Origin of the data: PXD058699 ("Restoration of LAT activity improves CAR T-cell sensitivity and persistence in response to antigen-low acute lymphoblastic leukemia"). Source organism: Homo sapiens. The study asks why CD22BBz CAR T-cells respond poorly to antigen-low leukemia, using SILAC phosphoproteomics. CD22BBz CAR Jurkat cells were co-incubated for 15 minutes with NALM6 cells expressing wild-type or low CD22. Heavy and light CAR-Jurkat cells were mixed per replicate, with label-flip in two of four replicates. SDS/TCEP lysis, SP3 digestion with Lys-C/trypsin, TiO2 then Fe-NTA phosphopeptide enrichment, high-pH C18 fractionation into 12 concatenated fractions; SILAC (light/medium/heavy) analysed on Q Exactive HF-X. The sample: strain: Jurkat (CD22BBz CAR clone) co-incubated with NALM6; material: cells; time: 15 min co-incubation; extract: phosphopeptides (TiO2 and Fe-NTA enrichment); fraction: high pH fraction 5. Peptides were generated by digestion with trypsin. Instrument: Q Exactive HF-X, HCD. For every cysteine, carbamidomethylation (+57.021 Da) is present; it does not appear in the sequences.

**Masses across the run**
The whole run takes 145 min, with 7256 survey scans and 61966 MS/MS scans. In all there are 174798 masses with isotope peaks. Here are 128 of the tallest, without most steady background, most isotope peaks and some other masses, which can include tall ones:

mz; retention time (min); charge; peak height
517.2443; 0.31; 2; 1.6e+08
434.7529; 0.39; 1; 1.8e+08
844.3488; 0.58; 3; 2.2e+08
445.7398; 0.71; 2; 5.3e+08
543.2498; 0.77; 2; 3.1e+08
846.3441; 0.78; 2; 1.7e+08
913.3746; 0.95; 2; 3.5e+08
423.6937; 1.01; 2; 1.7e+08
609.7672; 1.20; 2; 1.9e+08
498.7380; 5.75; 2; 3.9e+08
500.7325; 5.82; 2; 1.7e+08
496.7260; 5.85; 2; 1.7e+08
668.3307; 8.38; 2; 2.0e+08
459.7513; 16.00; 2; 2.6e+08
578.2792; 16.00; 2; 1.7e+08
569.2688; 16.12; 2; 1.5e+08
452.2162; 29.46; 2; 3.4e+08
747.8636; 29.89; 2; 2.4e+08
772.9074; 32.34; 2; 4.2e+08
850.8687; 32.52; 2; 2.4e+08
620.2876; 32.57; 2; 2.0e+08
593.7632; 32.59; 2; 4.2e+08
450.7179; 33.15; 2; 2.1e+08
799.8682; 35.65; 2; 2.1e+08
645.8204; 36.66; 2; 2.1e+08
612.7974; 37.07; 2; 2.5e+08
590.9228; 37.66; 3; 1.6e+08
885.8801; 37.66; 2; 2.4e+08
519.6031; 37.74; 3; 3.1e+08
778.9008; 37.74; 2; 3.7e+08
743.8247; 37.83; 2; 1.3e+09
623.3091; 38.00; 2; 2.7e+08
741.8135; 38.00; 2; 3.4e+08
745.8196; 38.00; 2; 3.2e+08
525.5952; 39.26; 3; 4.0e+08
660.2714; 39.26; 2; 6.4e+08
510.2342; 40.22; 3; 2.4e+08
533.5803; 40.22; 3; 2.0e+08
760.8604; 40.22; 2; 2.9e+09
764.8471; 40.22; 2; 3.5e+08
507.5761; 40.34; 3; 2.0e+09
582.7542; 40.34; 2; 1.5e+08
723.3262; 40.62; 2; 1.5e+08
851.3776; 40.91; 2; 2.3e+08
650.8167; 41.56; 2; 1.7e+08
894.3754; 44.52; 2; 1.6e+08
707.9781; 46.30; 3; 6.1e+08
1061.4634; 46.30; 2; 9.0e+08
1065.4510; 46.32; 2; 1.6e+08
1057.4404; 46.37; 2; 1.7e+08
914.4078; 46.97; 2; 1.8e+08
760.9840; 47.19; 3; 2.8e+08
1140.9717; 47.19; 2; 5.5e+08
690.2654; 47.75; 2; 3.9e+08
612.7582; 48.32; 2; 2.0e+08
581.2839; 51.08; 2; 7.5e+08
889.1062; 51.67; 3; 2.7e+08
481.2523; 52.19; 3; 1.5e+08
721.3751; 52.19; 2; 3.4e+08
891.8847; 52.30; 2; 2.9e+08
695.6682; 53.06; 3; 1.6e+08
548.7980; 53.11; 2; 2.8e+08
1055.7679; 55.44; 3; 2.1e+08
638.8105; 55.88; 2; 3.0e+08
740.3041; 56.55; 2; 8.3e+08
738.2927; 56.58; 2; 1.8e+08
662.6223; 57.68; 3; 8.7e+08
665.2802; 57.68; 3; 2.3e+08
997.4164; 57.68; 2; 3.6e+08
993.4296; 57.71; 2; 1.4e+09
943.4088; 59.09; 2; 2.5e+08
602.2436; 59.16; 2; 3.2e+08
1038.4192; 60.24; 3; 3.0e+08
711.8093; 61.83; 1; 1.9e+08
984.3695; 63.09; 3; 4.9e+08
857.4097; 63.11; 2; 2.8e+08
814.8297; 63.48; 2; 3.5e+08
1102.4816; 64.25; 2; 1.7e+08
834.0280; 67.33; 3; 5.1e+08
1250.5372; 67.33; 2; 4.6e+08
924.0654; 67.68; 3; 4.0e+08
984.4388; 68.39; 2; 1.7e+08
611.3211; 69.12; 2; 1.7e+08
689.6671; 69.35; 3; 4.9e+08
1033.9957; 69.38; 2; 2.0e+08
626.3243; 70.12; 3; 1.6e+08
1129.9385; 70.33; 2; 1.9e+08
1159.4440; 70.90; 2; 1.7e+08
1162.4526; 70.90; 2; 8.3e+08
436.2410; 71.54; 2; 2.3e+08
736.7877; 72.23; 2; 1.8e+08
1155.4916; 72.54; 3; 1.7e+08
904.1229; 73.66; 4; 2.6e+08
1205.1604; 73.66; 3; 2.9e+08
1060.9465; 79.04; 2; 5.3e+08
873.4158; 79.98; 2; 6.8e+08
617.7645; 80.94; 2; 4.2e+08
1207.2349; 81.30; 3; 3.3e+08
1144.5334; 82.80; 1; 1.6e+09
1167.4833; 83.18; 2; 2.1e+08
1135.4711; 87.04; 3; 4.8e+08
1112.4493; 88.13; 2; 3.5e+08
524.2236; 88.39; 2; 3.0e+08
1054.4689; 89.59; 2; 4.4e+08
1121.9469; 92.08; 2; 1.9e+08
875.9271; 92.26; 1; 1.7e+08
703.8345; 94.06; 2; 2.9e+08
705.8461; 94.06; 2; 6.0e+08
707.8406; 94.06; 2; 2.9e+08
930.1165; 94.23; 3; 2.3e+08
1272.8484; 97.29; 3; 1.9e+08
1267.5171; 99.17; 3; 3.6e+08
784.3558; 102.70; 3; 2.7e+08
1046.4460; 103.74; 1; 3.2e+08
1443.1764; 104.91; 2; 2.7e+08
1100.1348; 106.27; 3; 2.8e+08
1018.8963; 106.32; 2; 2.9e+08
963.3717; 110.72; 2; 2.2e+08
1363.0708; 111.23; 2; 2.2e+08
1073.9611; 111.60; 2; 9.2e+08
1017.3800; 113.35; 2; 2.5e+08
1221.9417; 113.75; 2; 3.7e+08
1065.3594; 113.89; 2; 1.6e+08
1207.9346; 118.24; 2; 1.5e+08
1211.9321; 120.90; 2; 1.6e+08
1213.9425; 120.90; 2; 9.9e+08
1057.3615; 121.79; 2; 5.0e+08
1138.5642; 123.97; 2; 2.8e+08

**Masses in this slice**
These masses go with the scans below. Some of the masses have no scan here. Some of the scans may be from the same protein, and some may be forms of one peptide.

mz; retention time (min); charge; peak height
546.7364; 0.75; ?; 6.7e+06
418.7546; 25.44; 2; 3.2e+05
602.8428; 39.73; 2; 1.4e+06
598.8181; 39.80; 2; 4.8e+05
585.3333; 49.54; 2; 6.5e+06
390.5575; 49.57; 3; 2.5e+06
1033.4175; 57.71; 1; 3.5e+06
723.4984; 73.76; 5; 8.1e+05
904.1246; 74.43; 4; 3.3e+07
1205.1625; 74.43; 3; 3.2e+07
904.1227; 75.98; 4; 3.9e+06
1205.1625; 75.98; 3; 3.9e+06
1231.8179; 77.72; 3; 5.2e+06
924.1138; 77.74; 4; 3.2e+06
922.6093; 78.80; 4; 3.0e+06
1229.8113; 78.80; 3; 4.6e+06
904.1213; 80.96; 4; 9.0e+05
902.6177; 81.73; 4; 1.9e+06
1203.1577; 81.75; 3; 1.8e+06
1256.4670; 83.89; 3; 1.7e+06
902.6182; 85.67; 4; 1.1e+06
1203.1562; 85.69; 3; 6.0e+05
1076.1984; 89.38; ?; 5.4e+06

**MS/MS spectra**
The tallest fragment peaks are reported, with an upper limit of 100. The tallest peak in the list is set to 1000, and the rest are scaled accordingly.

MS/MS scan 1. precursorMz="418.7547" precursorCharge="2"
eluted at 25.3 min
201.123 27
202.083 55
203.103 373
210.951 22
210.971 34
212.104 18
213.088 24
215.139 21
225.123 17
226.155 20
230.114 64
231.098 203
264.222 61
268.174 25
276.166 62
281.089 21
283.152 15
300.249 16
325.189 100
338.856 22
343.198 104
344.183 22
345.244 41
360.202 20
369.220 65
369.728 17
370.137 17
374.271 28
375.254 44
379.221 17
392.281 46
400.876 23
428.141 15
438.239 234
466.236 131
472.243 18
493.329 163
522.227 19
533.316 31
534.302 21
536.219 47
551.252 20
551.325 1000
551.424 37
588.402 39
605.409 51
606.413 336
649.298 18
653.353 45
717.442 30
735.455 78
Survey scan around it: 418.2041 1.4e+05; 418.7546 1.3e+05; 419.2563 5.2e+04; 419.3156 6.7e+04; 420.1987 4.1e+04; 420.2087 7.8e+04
Fragment annotation: y2 at 264.222 | y3 at 392.281 | y4 at 493.329 | y5 at 606.413 | y6 at 735.455 | b2 at 231.098 | b3 at 344.183 | y3-H2O at 374.271 | y3-NH3 at 375.254 | y5-H2O at 588.402 | y6-H2O at 717.442 | b2-H2O at 213.088 | a2 at 203.103 | internal LTQ-H2O at 325.189 | internal LTQ at 343.198 | internal ELTQ at 472.243
Leading candidate: TELTQIK[Label:2H(4)]
Conf.: 99%
From: RNA-binding protein Raly (RALY, Q9UKM9)

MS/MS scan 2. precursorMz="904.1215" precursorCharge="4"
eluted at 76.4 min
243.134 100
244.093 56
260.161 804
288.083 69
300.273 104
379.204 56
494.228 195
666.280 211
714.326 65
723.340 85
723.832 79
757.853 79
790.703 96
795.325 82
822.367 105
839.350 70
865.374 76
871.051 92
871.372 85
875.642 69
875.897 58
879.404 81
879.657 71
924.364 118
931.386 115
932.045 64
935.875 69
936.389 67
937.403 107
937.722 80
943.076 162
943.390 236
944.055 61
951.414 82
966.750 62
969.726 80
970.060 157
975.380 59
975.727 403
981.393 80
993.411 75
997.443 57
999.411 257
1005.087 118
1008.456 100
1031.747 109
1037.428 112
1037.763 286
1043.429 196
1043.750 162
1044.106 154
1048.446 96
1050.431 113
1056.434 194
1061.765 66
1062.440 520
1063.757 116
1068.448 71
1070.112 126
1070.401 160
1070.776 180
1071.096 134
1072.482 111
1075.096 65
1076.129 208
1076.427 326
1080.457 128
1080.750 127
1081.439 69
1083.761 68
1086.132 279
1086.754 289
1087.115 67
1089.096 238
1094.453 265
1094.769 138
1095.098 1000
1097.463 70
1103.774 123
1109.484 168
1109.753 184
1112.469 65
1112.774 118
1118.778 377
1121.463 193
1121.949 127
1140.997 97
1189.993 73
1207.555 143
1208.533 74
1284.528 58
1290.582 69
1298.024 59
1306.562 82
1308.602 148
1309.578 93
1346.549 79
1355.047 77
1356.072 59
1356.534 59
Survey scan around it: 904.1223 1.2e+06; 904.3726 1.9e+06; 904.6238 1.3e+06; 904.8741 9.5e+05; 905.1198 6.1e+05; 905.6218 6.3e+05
Fragment annotation: y2 at 260.161 | b3 at 379.204 | b4 at 494.228 | b6 at 666.280 | b7 at 795.325 | b8 at 924.364 | b9 at 981.393 | b11 at 1207.555 | b12 at 1308.602 | b13(2+) at 723.340 | b16(2+) at 935.875 | b19(2+) at 1121.463 | b20(2+) at 1189.993 | b23(2+) at 1355.047 | b25(3+) at 975.727 | b26(3+) at 999.411 | b29(3+) at 1095.098 | b30(3+) at 1118.778 | y2-NH3 at 243.134 | b12-H2O at 1290.582 | b13-H2O(2+) at 714.326 | b14-H3PO4(2+) at 757.853 | b15-H3PO4(2+) at 822.367 | b17-H3PO4(2+) at 951.414 | b19-H3PO4(2+) at 1072.482 | b19-H2O(2+) at 1112.469 | b20-H3PO4(2+) at 1140.997 | b23-NH3(2+) at 1346.549 | internal QD at 244.093 | internal DDG at 288.083
Leading candidate: TR[Label:13C(6)]DDGDEEGLLTHS[Phospho]EEELEHSQDTDADDGALQ
Conf.: 90%
Competing matches: TR[Label:13C(6)]DDGDEEGLLT[Phospho]HSEEELEHSQDTDADDGALQ, 5%
The fragments leave the site open.
From: RNA-binding protein Raly (RALY, Q9UKM9)

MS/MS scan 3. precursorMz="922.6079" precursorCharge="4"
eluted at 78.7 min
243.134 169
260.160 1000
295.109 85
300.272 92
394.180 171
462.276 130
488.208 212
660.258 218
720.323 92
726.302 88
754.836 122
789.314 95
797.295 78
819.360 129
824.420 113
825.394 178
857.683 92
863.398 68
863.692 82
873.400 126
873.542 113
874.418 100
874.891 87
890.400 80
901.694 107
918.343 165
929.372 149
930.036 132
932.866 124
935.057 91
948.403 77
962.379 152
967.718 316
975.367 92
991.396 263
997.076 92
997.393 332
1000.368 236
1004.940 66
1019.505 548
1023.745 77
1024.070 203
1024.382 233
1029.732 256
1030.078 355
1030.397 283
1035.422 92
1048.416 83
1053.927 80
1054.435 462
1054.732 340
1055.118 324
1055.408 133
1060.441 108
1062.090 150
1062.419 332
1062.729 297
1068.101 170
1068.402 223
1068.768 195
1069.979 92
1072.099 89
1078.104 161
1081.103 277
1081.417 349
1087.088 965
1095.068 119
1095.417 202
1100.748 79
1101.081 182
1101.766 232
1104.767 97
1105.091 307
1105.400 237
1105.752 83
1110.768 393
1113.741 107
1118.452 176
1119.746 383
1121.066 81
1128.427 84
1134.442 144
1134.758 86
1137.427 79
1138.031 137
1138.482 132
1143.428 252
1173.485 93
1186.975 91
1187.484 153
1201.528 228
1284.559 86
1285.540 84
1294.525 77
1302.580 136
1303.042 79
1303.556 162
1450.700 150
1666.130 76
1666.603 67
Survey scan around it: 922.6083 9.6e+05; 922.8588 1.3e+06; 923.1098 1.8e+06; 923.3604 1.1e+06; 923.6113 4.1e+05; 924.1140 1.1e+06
Relative to scan 2, the neutral mass is about 73.95 Da heavier. Shared peaks include scan 2's y2. Moved by the same mass, divided by the ion's charge: that scan's b25(3+) to 1000.368, b29(3+) to 1119.746, b30(3+) to 1143.428.
Fragment annotation: y2 at 260.160 | y27(3+) at 1048.416 | y29(3+) at 1105.752 | b4 at 488.208 | b6 at 660.258 | b8 at 918.343 | b9 at 975.367 | b11 at 1201.528 | b12 at 1302.580 | b13(2+) at 720.323 | b16(2+) at 932.866 | b17(2+) at 997.393 | b18(2+) at 1053.927 | b19(2+) at 1118.452 | b20(2+) at 1186.975 | b22(2+) at 1294.525 | b23(3+) at 901.694 | b25(3+) at 1000.368 | b28(3+) at 1100.748 | b29(3+) at 1119.746 | b30(3+) at 1143.428 | y2-NH3 at 243.134 | b12-H2O at 1284.559 | b12-NH3 at 1285.540 | b14-H3PO4(2+) at 754.836 | b15-H3PO4(2+) at 819.360 | b17-H3PO4(2+) at 948.403 | b18-H3PO4(2+) at 1004.940 | b23-H3PO4(2+) at 1303.042 | b28(3+) 13C at 1101.081 | b20(2+) 13C at 1187.484
Leading candidate: TRDDGDEEGLLTHS[Phospho]EEELEHSQDT[Phospho]DADDGALQ
Conf.: 90%
Competing matches: TRDDGDEEGLLTHS[Phospho]EEELEHS[Phospho]QDTDADDGALQ, 10%
The fragments leave the site open.
From: RNA-binding protein Raly (RALY, Q9UKM9)

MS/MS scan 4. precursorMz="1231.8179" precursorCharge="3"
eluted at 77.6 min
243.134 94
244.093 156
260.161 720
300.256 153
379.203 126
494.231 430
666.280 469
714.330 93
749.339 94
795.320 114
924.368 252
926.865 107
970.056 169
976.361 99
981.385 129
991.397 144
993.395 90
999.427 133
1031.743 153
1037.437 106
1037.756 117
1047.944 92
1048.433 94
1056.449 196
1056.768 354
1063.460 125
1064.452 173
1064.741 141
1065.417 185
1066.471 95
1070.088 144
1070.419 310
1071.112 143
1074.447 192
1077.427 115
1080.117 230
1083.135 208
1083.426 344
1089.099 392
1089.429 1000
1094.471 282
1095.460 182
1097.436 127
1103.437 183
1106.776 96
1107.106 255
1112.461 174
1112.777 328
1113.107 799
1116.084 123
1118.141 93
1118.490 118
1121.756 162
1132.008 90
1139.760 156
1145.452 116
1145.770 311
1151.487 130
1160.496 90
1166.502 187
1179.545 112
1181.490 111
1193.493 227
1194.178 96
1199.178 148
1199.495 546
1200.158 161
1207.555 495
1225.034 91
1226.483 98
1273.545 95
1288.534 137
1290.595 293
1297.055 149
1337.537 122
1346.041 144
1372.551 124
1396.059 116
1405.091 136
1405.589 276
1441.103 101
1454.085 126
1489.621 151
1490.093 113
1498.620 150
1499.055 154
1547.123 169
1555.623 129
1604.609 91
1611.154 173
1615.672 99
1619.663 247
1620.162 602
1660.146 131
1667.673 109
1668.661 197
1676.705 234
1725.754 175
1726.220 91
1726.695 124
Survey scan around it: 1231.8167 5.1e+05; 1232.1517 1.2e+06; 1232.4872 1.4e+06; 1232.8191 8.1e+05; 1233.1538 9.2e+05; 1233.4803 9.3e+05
Against scan 2, this peptide measures about 79.97 Da heavier. Shared peaks include that scan's b3, b4, b6, b7, b8, b9, b11 and y2.
Fragment annotation: y2 at 260.161 | y13 at 1372.551 | b3 at 379.203 | b4 at 494.231 | b6 at 666.280 | b7 at 795.320 | b8 at 924.368 | b9 at 981.385 | b10 at 1094.471 | b11 at 1207.555 | y2-NH3 at 243.134 | y16-NH3 at 1726.695 | b12-H3PO4 at 1290.595 | b13-H3PO4(2+) at 714.330 | b16-H3PO4(2+) at 926.865 | b17-H3PO4(2+) at 991.397 | b18-H3PO4(2+) at 1047.944 | b19-H3PO4(2+) at 1112.461 | b22-H3PO4(2+) at 1288.534 | b23-H3PO4(2+) at 1346.041 | b25-H3PO4(2+) at 1454.085 | b27-H3PO4(2+) at 1547.123 | b30-H3PO4(2+) at 1668.661 | a10 at 1066.471 | internal DGA at 244.093
Leading candidate: TR[Label:13C(6)]DDGDEEGLLT[Phospho]HS[Phospho]EEELEHSQDTDADDGALQ
Conf.: 99%
From: RNA-binding protein Raly (RALY, Q9UKM9)

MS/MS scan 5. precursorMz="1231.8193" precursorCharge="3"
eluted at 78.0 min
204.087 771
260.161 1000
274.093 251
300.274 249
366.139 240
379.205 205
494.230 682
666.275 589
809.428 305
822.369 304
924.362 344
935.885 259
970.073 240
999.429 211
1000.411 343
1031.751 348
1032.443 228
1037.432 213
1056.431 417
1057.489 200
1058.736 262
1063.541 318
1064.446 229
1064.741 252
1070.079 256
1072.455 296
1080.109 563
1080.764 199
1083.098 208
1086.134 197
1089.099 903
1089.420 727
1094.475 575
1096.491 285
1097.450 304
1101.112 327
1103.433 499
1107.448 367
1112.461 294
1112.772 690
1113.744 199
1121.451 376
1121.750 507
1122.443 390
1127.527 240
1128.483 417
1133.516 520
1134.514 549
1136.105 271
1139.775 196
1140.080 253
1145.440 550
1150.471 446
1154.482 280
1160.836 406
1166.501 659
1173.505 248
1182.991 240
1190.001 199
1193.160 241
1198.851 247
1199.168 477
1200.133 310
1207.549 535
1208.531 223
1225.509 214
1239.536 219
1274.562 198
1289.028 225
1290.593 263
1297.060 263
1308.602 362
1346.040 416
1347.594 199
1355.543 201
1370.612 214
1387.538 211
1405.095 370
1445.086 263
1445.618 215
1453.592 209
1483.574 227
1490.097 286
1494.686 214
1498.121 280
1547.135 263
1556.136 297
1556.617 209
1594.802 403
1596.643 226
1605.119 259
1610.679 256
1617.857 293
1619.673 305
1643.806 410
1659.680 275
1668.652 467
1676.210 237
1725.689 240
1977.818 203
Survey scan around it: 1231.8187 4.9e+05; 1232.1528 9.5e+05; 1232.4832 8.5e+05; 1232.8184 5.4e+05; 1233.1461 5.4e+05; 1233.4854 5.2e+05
The same precursor as scan 4 and at about the same time. A modification may sit on another residue here, which would move the fragments between the two sites. Recurring here: that scan's b3, b4, b6, b8, b10, b11 and y2.
Fragment annotation: y2 at 260.161 | b3 at 379.205 | b4 at 494.230 | b6 at 666.275 | b8 at 924.362 | b10 at 1094.475 | b11 at 1207.549 | b12 at 1308.602 | b16(2+) at 935.885 | b17(2+) at 1000.411 | b19(2+) at 1121.451 | b20(2+) at 1190.001 | y14-H3PO4 at 1483.574 | y16-H3PO4 at 1725.689 | b12-H2O at 1290.593 | b15-H3PO4(2+) at 822.369 | b19-H3PO4(2+) at 1072.455 | b19-H2O(2+) at 1112.461 | b23-H3PO4(2+) at 1346.040 | b27-H3PO4(2+) at 1547.135 | b30-H3PO4(2+) at 1668.652 | p-H3PO4(3+) at 1199.168
Leading candidate: TR[Label:13C(6)]DDGDEEGLLTHS[Phospho]EEELEHS[Phospho]QDTDADDGALQ
Conf.: 85%
Competing matches: TR[Label:13C(6)]DDGDEEGLLTHS[Phospho]EEELEHSQDT[Phospho]DADDGALQ, 15%
The fragments leave the site open.
From: RNA-binding protein Raly (RALY, Q9UKM9)

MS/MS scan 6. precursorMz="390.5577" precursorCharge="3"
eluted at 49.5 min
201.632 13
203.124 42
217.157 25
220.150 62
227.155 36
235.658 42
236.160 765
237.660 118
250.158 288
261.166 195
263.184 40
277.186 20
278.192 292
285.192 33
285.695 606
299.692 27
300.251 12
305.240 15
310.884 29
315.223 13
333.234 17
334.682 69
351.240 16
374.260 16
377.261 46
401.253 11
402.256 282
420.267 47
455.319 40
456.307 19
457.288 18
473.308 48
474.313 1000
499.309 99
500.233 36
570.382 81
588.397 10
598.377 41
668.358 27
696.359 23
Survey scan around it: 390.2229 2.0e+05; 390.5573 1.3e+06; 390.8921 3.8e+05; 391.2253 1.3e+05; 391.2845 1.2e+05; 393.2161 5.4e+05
Fragment annotation: y2 at 278.192 | y3 at 377.261 | y4 at 474.313 | y4(2+) at 237.660 | b2 at 220.150 | b3 at 333.234 | b4 at 500.233 | b6 at 696.359 | y2-NH3 at 261.166 | y4-NH3 at 457.288 | b2-NH3 at 203.124 | b3-H2O at 315.223 | b4-H3PO4 at 402.256 | b4-H3PO4(2+) at 201.632 | b5-H3PO4 at 499.309 | b5-H3PO4(2+) at 250.158 | b6-H3PO4 at 598.377 | b6-H3PO4(2+) at 299.692 | a3 at 305.240 | a6 at 668.358
Leading candidate: GR[Label:13C(6)]LS[Phospho]PVPVPR[Label:13C(6)]
Conf.: 99%
From: RNA-binding protein Raly (RALY, Q9UKM9)

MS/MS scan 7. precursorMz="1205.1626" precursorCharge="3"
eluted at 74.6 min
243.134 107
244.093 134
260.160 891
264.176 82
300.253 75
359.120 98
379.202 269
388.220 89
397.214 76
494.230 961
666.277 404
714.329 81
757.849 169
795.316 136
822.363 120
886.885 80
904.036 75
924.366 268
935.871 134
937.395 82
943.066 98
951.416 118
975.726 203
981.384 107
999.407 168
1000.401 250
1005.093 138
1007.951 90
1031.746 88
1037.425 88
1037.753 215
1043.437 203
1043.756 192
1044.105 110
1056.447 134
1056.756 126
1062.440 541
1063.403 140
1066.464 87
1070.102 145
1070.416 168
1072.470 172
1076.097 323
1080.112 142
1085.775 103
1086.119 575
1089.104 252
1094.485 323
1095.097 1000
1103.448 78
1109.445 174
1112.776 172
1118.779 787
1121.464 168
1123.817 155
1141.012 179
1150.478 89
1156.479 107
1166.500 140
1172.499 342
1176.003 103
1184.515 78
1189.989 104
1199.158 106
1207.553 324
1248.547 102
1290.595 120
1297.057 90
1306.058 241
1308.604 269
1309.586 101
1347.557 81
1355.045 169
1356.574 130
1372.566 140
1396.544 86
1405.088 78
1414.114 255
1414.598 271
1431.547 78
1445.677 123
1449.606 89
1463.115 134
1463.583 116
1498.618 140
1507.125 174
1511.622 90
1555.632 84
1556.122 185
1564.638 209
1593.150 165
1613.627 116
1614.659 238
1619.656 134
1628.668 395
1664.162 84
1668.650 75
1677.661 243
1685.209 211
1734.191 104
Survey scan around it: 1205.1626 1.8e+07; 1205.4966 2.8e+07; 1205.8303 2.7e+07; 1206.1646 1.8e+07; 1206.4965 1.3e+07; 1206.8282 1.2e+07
Same neutral mass as scan 2, at another charge, but 2 min earlier. Recurring here: that scan's b9, b11, b12, b16(2+), b19(2+), b20(2+), b23(2+) and y2.
Fragment annotation: y2 at 260.160 | y4 at 388.220 | y13 at 1372.566 | b2 at 264.176 | b3 at 379.202 | b4 at 494.230 | b6 at 666.277 | b7 at 795.316 | b8 at 924.366 | b9 at 981.384 | b10 at 1094.485 | b11 at 1207.553 | b12 at 1308.604 | b13 at 1445.677 | b16(2+) at 935.871 | b17(2+) at 1000.401 | b19(2+) at 1121.464 | b20(2+) at 1189.989 | b23(2+) at 1355.045 | b26(2+) at 1498.618 | b27(2+) at 1556.122 | b28(2+) at 1613.627 | b30(2+) at 1677.661 | b31(2+) at 1734.191 | y2-NH3 at 243.134 | y28-H3PO4(2+) at 1511.622 | b12-H2O at 1290.595 | b13-H2O(2+) at 714.329 | b14-H3PO4(2+) at 757.849 | b15-H3PO4(2+) at 822.363 | b16-H3PO4(2+) at 886.885 | b17-H3PO4(2+) at 951.416 | b18-H3PO4(2+) at 1007.951 | b19-H3PO4(2+) at 1072.470 | b20-H3PO4(2+) at 1141.012 | b21-H3PO4(2+) at 1184.515 | b22-H3PO4(2+) at 1248.547 | b23-H3PO4(2+) at 1306.058 | b24-H3PO4(2+) at 1356.574 | b25-H3PO4(2+) at 1414.114 | b26-H3PO4(2+) at 1449.606 | b27-H3PO4(2+) at 1507.125 | b28-H3PO4(2+) at 1564.638 | b29-H3PO4(2+) at 1593.150 | b30-H3PO4(2+) at 1628.668 | b30-H2O(2+) at 1668.650 | b31-H3PO4(2+) at 1685.209 | p-H3PO4(3+) at 1172.499 | p-H2O(3+) at 1199.158 | internal QD at 244.093 | internal ADDG at 359.120
Leading candidate: TR[Label:13C(6)]DDGDEEGLLTHS[Phospho]EEELEHSQDTDADDGALQ
Conf.: 85%
Competing matches: TR[Label:13C(6)]DDGDEEGLLT[Phospho]HSEEELEHSQDTDADDGALQ, 15%
The fragments leave the site open.
From: RNA-binding protein Raly (RALY, Q9UKM9)

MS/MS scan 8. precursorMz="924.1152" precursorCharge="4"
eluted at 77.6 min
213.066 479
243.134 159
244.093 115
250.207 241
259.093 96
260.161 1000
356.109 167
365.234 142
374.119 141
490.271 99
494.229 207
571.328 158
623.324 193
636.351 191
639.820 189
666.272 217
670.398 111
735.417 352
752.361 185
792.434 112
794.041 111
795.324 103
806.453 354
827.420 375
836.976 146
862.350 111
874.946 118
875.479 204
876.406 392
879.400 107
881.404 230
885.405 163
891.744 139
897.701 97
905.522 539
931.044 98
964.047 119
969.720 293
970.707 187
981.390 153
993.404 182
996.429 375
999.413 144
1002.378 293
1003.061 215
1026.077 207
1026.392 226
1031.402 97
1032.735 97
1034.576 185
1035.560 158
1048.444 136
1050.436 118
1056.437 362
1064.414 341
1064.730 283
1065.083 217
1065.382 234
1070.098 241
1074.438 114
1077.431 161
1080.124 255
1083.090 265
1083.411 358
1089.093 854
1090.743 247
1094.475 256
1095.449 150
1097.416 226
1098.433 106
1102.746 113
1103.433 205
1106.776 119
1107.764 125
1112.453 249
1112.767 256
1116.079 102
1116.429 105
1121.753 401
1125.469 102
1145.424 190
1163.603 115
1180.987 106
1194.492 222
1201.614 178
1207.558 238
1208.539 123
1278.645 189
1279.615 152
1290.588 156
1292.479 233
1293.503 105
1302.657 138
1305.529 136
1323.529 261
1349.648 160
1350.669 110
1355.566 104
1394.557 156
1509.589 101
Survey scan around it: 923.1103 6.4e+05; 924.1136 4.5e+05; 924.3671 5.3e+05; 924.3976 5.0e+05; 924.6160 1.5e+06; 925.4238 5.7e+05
Same neutral mass as scan 4, at another charge and at about the same time. Recurring here: that scan's b4, b6, b7, b9, b10, b11 and y2.
Fragment annotation: y2 at 260.161 | b4 at 494.229 | b6 at 666.272 | b7 at 795.324 | b9 at 981.390 | b10 at 1094.475 | b11 at 1207.558 | b24(3+) at 964.047 | b25(3+) at 1002.378 | b26(3+) at 1026.077 | b27(3+) at 1064.414 | b28(3+) at 1102.746 | b29(3+) at 1121.753 | b30(3+) at 1145.424 | y2-NH3 at 243.134 | b10-NH3 at 1077.431 | b12-H3PO4 at 1290.588 | b15-H3PO4(2+) at 862.350 | b19-H3PO4(2+) at 1112.453 | b20-H3PO4(2+) at 1180.987 | internal DGA at 244.093 | internal DEE-H2O at 356.109 | internal DEE at 374.119
Leading candidate: TR[Label:13C(6)]DDGDEEGLLT[Phospho]HS[Phospho]EEELEHSQDTDADDGALQ
Conf.: 98%
From: RNA-binding protein Raly (RALY, Q9UKM9)

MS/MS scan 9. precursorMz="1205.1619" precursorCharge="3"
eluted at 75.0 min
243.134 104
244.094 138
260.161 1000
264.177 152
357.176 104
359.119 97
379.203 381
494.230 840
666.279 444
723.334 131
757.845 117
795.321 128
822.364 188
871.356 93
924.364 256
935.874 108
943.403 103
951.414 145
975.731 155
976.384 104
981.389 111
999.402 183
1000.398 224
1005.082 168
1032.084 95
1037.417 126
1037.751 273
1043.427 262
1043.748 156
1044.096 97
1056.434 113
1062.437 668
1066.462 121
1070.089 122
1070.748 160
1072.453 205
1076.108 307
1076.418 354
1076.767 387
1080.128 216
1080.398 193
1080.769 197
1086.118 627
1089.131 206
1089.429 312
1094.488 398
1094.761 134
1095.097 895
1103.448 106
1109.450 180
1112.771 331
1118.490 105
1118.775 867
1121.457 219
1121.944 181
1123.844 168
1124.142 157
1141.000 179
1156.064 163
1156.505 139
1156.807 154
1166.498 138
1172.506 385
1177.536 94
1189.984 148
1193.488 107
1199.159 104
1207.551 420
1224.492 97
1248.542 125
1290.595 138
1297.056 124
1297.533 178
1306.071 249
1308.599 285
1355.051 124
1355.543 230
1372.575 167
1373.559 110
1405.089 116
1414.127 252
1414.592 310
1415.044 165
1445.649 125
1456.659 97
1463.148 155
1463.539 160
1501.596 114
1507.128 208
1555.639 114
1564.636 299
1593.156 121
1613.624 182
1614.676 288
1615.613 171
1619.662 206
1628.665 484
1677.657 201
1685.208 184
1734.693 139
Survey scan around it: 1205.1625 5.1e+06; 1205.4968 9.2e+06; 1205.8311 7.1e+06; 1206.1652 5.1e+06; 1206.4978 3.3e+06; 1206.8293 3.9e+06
The same precursor as scan 7 and at about the same time. Shared peaks include scan 7's b17(2+), b19(2+), b20(2+), b23(2+), b28(2+), b30(2+), y2 and y13.
Fragment annotation: y2 at 260.161 | y13 at 1372.575 | y14 at 1501.596 | y15 at 1614.676 | b2 at 264.177 | b3 at 379.203 | b4 at 494.230 | b6 at 666.279 | b7 at 795.321 | b8 at 924.364 | b9 at 981.389 | b11 at 1207.551 | b12 at 1308.599 | b13 at 1445.649 | b13(2+) at 723.334 | b15(2+) at 871.356 | b16(2+) at 935.874 | b17(2+) at 1000.398 | b19(2+) at 1121.457 | b20(2+) at 1189.984 | b22(2+) at 1297.533 | b23(2+) at 1355.051 | b28(2+) at 1613.624 | b30(2+) at 1677.657 | y2-NH3 at 243.134 | y13-NH3 at 1355.543 | b12-H2O at 1290.595 | b14-H3PO4(2+) at 757.845 | b15-H3PO4(2+) at 822.364 | b17-H3PO4(2+) at 951.414 | b20-H3PO4(2+) at 1141.000 | b21-H2O(2+) at 1224.492 | b22-H3PO4(2+) at 1248.542 | b23-H3PO4(2+) at 1306.071 | b27-H3PO4(2+) at 1507.128 | b28-H3PO4(2+) at 1564.636 | b29-H3PO4(2+) at 1593.156 | b30-H3PO4(2+) at 1628.665 | b31-H3PO4(2+) at 1685.208 | p-H3PO4(3+) at 1172.506 | p-H2O(3+) at 1199.159 | internal QD at 244.094 | internal DGAL at 357.176 | internal ADDG at 359.119
Leading candidate: TR[Label:13C(6)]DDGDEEGLLTHS[Phospho]EEELEHSQDTDADDGALQ
Conf.: 99%
From: RNA-binding protein Raly (RALY, Q9UKM9)

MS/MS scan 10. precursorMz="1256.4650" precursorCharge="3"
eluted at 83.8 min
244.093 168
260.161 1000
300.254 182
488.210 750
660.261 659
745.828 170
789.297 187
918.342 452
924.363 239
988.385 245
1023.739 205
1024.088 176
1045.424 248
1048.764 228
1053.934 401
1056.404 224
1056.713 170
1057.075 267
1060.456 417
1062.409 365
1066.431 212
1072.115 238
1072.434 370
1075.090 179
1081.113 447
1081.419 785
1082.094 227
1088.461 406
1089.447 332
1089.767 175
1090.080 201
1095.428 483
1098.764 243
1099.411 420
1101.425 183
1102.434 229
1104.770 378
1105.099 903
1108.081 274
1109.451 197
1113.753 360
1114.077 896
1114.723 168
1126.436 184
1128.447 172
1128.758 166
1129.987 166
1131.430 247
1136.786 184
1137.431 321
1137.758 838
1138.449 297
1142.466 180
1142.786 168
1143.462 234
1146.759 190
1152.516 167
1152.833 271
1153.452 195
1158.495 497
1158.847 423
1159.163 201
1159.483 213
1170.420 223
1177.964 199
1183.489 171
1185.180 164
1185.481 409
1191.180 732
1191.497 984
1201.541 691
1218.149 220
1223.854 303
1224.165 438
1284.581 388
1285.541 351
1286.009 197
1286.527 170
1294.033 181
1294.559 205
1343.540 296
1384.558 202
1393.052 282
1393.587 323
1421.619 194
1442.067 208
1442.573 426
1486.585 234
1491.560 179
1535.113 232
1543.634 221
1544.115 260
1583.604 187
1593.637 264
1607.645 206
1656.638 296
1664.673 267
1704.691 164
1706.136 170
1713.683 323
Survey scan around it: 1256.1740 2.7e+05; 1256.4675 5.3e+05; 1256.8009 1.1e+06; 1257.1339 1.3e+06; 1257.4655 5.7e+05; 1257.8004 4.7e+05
Fragment annotation: y2 at 260.161 | b4 at 488.210 | b6 at 660.261 | b7 at 789.297 | b8 at 918.342 | b10 at 1088.461 | b11 at 1201.541 | y11-NH3 at 1131.430 | b12-H3PO4 at 1284.581 | b13-H3PO4 at 1421.619 | b17-H3PO4(2+) at 988.385 | b19-H3PO4(2+) at 1109.451 | b20-H3PO4(2+) at 1177.964 | a10 at 1060.456
Leading candidate: TRDDGDEEGLLT[Phospho]HS[Phospho]EEELEHS[Phospho]QDTDADDGALQ
Conf.: 45%
Competing matches: TRDDGDEEGLLT[Phospho]HS[Phospho]EEELEHSQDT[Phospho]DADDGALQ, 40%
The fragments leave the site open.
From: RNA-binding protein Raly (RALY, Q9UKM9)

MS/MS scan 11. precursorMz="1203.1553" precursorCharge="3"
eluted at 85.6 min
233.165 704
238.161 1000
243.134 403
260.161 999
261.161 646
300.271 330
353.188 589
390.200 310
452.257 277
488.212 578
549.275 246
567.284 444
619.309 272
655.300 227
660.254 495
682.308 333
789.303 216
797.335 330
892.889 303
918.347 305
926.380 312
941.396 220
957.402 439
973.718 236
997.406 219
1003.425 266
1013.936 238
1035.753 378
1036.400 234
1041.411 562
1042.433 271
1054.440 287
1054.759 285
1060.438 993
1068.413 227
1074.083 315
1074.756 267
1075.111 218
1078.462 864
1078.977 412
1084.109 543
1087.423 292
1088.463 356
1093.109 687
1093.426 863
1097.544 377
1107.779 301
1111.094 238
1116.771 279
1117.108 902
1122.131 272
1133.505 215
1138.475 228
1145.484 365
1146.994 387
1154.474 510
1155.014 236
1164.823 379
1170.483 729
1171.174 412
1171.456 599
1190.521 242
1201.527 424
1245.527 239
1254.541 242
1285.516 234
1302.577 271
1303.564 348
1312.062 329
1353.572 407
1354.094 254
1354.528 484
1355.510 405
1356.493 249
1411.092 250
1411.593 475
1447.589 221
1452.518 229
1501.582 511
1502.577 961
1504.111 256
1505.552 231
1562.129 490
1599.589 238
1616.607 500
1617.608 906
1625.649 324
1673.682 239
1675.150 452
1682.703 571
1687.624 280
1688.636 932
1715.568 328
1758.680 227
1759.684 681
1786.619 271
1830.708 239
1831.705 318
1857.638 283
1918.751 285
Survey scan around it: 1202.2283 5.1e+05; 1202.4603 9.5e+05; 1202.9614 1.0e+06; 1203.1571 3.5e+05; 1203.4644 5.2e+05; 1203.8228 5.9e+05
Against scan 3, the neutral mass is about 79.96 Da lighter. The peaks in common include scan 3's b4, b6, b8, b11, b12 and y2. Moved by the same mass, divided by the ion's charge: that scan's b16(2+) to 892.889, b17(2+) to 957.402, b18(2+) to 1013.936, b19(2+) to 1078.462, b20(2+) to 1146.994.
Fragment annotation: y2 at 260.161 | y13 at 1452.518 | y18(2+) at 1041.411 | b4 at 488.212 | b6 at 660.254 | b7 at 789.303 | b8 at 918.347 | b10 at 1088.463 | b11 at 1201.527 | b12 at 1302.577 | b16(2+) at 892.889 | b17(2+) at 957.402 | b18(2+) at 1013.936 | b19(2+) at 1078.462 | b20(2+) at 1146.994 | b21(2+) at 1190.521 | b22(2+) at 1254.541 | b23(2+) at 1312.062 | y2-NH3 at 243.134 | y13-H3PO4 at 1354.528 | b20-NH3(2+) at 1138.475 | b22-H2O(2+) at 1245.527 | b23-NH3(2+) at 1303.564 | b24-H3PO4(2+) at 1353.572 | b25-H3PO4(2+) at 1411.092 | b27-H3PO4(2+) at 1504.111 | b30-H3PO4(2+) at 1625.649 | p-H3PO4(3+) at 1170.483 | b25-H3PO4(2+) 13C at 1411.593
Leading candidate: TRDDGDEEGLLTHSEEELEHSQDT[Phospho]DADDGALQ
Conf.: 95%
From: RNA-binding protein Raly (RALY, Q9UKM9)

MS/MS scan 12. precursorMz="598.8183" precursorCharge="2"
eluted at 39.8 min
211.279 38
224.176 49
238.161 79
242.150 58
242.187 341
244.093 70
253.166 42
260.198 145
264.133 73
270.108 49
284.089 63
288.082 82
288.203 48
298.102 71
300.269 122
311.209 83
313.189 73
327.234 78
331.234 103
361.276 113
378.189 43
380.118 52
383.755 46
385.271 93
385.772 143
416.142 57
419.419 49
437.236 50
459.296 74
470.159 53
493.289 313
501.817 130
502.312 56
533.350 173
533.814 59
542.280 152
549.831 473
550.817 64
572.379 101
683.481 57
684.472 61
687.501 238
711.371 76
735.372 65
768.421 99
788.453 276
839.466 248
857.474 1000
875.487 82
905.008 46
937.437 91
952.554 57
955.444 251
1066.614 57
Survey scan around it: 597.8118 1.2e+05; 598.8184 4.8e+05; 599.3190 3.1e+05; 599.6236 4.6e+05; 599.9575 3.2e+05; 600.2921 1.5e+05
Fragment annotation: y2 at 260.198 | y3 at 331.234 | y4 at 459.296 | y5 at 572.379 | y7 at 788.453 | y8 at 955.444 | y9(2+) at 542.280 | b2 at 242.187 | b8 at 937.437 | y8-H3PO4 at 857.474 | y9-H3PO4(2+) at 493.289 | b2-H2O at 224.176 | b3-H3PO4 at 311.209 | b7-H3PO4 at 768.421 | b8-H3PO4 at 839.466 | b9-H3PO4 at 952.554 | p-H3PO4(2+) at 549.831 | internal LQ at 242.150 | internal LQA at 313.189
Leading candidate: LKS[Phospho]SELQAIK
Conf.: 98%
From: RNA-binding protein Raly (RALY, Q9UKM9)

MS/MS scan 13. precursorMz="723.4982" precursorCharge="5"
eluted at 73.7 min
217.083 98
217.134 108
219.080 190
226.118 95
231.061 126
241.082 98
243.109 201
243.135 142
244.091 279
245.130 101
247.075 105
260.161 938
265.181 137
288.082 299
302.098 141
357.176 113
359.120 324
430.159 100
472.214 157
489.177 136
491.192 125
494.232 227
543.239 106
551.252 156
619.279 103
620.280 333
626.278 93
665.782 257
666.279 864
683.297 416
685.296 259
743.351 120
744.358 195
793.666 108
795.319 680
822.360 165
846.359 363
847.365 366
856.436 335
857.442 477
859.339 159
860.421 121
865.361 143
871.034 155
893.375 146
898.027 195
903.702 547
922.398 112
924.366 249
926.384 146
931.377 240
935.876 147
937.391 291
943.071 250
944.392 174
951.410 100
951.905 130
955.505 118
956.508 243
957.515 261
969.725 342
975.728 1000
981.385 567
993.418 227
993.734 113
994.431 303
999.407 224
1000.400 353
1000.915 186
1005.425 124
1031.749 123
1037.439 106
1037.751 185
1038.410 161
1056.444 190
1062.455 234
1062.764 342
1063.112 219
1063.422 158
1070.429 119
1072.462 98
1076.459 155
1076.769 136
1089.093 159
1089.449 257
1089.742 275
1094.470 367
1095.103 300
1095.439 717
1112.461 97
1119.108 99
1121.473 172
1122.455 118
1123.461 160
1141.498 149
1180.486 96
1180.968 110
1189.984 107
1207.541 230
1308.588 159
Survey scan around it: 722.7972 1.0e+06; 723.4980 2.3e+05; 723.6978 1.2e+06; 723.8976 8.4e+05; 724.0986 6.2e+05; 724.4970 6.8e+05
The same neutral mass as scan 2, in a different charge state, but 3 min earlier. The peaks in common include scan 2's b12, b16(2+), b19(2+), b20(2+), b25(3+), b26(3+), b29(3+) and y2.
Fragment annotation: y2 at 260.161 | b4 at 494.232 | b5 at 551.252 | b6 at 666.279 | b7 at 795.319 | b8 at 924.366 | b9 at 981.385 | b9(2+) at 491.192 | b10 at 1094.470 | b11 at 1207.541 | b12 at 1308.588 | b16(2+) at 935.876 | b17(2+) at 1000.400 | b19(2+) at 1121.473 | b20(2+) at 1189.984 | b20(3+) at 793.666 | b22(3+) at 865.361 | b23(3+) at 903.702 | b24(3+) at 937.391 | b25(3+) at 975.728 | b26(3+) at 999.407 | b27(3+) at 1037.751 | b29(3+) at 1095.103 | y2-NH3 at 243.135 | b10-H2O at 1076.459 | b15-H3PO4(2+) at 822.360 | b17-H3PO4(2+) at 951.410 | b19-H3PO4(2+) at 1072.462 | b19-H2O(2+) at 1112.461 | internal DGA at 244.091 | internal DDG at 288.082 | internal GDE at 302.098 | internal DGAL at 357.176 | internal ADDG at 359.120 | b17-H3PO4(2+) 13C at 951.905 | b29(3+) 13C at 1095.439
Leading candidate: TR[Label:13C(6)]DDGDEEGLLTHS[Phospho]EEELEHSQDTDADDGALQ
Conf.: 90%
Competing matches: TR[Label:13C(6)]DDGDEEGLLT[Phospho]HSEEELEHSQDTDADDGALQ, 10%
The fragments leave the site open.
From: RNA-binding protein Raly (RALY, Q9UKM9)

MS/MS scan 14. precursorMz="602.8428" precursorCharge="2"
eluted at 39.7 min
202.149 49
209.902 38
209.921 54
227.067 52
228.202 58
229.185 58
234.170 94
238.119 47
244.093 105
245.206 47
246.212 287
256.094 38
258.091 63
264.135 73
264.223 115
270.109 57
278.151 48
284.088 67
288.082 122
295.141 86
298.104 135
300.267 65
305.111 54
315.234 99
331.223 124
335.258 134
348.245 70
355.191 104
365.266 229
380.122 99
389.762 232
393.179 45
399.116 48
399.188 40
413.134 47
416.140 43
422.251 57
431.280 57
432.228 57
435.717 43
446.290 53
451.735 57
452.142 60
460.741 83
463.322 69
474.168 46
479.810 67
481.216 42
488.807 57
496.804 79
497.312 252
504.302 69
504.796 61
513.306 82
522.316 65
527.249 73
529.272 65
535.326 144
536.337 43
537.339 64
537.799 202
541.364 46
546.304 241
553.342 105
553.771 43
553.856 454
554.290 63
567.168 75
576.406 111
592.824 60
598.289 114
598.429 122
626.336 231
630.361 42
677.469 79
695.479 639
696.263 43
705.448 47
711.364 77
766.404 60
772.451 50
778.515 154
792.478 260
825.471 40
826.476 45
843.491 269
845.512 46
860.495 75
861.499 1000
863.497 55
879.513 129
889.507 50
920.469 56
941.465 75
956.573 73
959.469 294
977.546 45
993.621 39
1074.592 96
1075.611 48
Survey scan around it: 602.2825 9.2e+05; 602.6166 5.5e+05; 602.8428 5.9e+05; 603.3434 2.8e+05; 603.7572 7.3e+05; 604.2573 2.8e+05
Fragment annotation: y2 at 264.223 | y3 at 335.258 | y4 at 463.322 | y5 at 576.406 | y6 at 705.448 | y7 at 792.478 | y8 at 959.469 | y9(2+) at 546.304 | b2 at 246.212 | b7(2+) at 435.717 | b8 at 941.465 | y4-NH3 at 446.290 | y8-H3PO4 at 861.499 | y9-H3PO4 at 993.621 | y9-H3PO4(2+) at 497.312 | b2-H2O at 228.202 | b2-NH3 at 229.185 | b3-H3PO4 at 315.234 | b7-H3PO4 at 772.451 | b8-H3PO4 at 843.491 | b8-H3PO4(2+) at 422.251 | b9-H3PO4 at 956.573 | p-H3PO4(2+) at 553.856
Leading candidate: LK[Label:2H(4)]S[Phospho]SELQAIK[Label:2H(4)]
Conf.: 98%
From: RNA-binding protein Raly (RALY, Q9UKM9)

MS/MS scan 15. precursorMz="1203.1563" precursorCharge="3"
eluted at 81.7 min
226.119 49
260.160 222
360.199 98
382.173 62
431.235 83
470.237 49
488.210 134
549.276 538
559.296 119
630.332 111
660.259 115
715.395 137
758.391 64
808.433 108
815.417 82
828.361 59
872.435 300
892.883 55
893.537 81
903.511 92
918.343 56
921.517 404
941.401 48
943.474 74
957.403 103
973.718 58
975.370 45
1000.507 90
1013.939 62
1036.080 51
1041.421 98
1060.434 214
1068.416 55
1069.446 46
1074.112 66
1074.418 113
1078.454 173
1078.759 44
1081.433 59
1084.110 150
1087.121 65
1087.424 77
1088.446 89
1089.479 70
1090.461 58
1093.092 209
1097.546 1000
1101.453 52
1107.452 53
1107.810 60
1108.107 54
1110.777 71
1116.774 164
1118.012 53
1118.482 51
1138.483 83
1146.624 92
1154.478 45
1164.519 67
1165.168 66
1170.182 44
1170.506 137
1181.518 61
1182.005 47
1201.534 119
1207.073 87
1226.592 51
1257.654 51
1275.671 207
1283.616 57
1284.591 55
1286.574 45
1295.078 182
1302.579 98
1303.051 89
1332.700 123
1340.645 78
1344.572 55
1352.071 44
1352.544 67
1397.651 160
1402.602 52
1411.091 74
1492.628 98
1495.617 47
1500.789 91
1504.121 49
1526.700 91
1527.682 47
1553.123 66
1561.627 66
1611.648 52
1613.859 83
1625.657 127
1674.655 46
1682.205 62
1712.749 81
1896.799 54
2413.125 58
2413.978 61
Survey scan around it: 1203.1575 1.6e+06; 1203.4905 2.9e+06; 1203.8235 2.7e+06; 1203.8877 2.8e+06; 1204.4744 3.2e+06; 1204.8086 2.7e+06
The same precursor as scan 11, but 4 min earlier. A modification may sit on another residue here, which would move the fragments between the two sites. Shared peaks include scan 11's b8, b10, b11, b12, b16(2+), b17(2+), b18(2+) and y2.
Fragment annotation: y2 at 260.160 | b4 at 488.210 | b6 at 660.259 | b8 at 918.343 | b9 at 975.370 | b10 at 1088.446 | b11 at 1201.534 | b12 at 1302.579 | b15(2+) at 828.361 | b16(2+) at 892.883 | b17(2+) at 957.403 | b18(2+) at 1013.939 | b27(2+) at 1553.123 | b30(2+) at 1674.655 | b20-NH3(2+) at 1138.483 | b21-H3PO4(2+) at 1181.518 | b23-H3PO4(2+) at 1303.051 | b25-H3PO4(2+) at 1411.091 | b27-H3PO4(2+) at 1504.121 | b28-H3PO4(2+) at 1561.627 | b30-H3PO4(2+) at 1625.657 | b31-H3PO4(2+) at 1682.205 | p-H3PO4(3+) at 1170.506
Leading candidate: TRDDGDEEGLLTHSEEELEHS[Phospho]QDTDADDGALQ
Conf.: 95%
From: RNA-binding protein Raly (RALY, Q9UKM9)

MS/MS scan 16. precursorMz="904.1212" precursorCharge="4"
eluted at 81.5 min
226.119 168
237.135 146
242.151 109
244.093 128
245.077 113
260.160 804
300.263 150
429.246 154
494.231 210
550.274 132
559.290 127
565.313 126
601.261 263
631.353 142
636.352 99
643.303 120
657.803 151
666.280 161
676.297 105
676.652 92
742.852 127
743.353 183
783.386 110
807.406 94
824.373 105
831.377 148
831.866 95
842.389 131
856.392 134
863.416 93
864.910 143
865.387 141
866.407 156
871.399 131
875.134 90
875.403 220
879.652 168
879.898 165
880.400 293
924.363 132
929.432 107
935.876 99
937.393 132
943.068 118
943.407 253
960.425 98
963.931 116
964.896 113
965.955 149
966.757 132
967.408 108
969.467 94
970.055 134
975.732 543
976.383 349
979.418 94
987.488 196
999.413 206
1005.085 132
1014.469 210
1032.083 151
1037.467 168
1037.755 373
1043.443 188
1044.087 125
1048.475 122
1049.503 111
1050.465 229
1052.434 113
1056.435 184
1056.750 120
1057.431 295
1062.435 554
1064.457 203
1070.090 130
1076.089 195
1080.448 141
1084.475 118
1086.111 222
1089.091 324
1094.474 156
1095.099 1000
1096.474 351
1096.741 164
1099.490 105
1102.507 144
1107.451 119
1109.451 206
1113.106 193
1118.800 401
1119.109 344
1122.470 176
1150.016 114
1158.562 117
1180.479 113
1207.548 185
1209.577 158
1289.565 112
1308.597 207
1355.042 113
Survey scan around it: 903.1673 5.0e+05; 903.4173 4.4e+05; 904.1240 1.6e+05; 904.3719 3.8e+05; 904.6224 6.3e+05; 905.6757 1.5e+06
Same neutral mass as scan 13, at another charge, but 8 min later. A modification may sit on another residue here, which would move the fragments between the two sites. Shared peaks include scan 13's b11, b12, b24(3+), b25(3+), b26(3+), b27(3+), b29(3+) and y2.
Fragment annotation: y2 at 260.160 | b4 at 494.231 | b6 at 666.280 | b8 at 924.363 | b10 at 1094.474 | b11 at 1207.548 | b12 at 1308.597 | b15(2+) at 831.377 | b17(2+) at 960.425 | b20(2+) at 1150.016 | b23(2+) at 1355.042 | b24(3+) at 937.393 | b25(3+) at 975.732 | b26(3+) at 999.413 | b27(3+) at 1037.755 | b28(3+) at 1076.089 | b29(3+) at 1095.099 | y2-H2O at 242.151 | internal DGA at 244.093
Leading candidate: TR[Label:13C(6)]DDGDEEGLLTHSEEELEHS[Phospho]QDTDADDGALQ
Conf.: 75%
Competing matches: TR[Label:13C(6)]DDGDEEGLLTHSEEELEHSQDT[Phospho]DADDGALQ, 15%; TR[Label:13C(6)]DDGDEEGLLTHS[Phospho]EEELEHSQDTDADDGALQ, 5%
The fragments leave the site open.
From: RNA-binding protein Raly (RALY, Q9UKM9)

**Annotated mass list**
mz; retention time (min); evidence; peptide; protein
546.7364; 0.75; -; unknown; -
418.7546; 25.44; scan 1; TELTQIK[Label:2H(4)]; RALY
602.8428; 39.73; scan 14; LK[Label:2H(4)]S[Phospho]SELQAIK[Label:2H(4)]; RALY
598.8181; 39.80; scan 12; LKS[Phospho]SELQAIK; RALY
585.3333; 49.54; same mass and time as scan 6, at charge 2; GR[Label:13C(6)]LS[Phospho]PVPVPR[Label:13C(6)]; RALY
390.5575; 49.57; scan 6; GR[Label:13C(6)]LS[Phospho]PVPVPR[Label:13C(6)]; RALY
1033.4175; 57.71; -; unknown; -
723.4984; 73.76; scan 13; TR[Label:13C(6)]DDGDEEGLLTHS[Phospho]EEELEHSQDTDADDGALQ (site uncertain); RALY
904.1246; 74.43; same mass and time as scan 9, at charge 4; TR[Label:13C(6)]DDGDEEGLLTHS[Phospho]EEELEHSQDTDADDGALQ; RALY
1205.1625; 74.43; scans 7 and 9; TR[Label:13C(6)]DDGDEEGLLTHS[Phospho]EEELEHSQDTDADDGALQ; RALY
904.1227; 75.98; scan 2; TR[Label:13C(6)]DDGDEEGLLTHS[Phospho]EEELEHSQDTDADDGALQ (site uncertain); RALY
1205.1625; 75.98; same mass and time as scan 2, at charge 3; TR[Label:13C(6)]DDGDEEGLLTHS[Phospho]EEELEHSQDTDADDGALQ (site uncertain); RALY
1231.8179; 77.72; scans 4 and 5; TR[Label:13C(6)]DDGDEEGLLT[Phospho]HS[Phospho]EEELEHSQDTDADDGALQ; RALY
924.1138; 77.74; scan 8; TR[Label:13C(6)]DDGDEEGLLT[Phospho]HS[Phospho]EEELEHSQDTDADDGALQ; RALY
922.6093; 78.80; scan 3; TRDDGDEEGLLTHS[Phospho]EEELEHSQDT[Phospho]DADDGALQ (site uncertain); RALY
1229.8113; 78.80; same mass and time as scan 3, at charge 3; TRDDGDEEGLLTHS[Phospho]EEELEHSQDT[Phospho]DADDGALQ (site uncertain); RALY
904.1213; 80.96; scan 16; TR[Label:13C(6)]DDGDEEGLLTHSEEELEHS[Phospho]QDTDADDGALQ (site uncertain); RALY
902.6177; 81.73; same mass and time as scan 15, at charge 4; TRDDGDEEGLLTHSEEELEHS[Phospho]QDTDADDGALQ; RALY
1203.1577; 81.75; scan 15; TRDDGDEEGLLTHSEEELEHS[Phospho]QDTDADDGALQ; RALY
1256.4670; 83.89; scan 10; TRDDGDEEGLLT[Phospho]HS[Phospho]EEELEHS[Phospho]QDTDADDGALQ (site uncertain); RALY
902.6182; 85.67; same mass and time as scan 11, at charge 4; TRDDGDEEGLLTHSEEELEHSQDT[Phospho]DADDGALQ; RALY
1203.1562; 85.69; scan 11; TRDDGDEEGLLTHSEEELEHSQDT[Phospho]DADDGALQ; RALY
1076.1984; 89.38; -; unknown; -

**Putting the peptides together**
- Scans 1, 2, 3, 4, 5, 6, 7, 8, 9, 10, 11, 12, 13, 14, 15 and 16: 4 peptides of RNA-binding protein Raly (RALY, Q9UKM9). These scans cover residues 132-141, 182-198 and 275-306 of its 306 residues.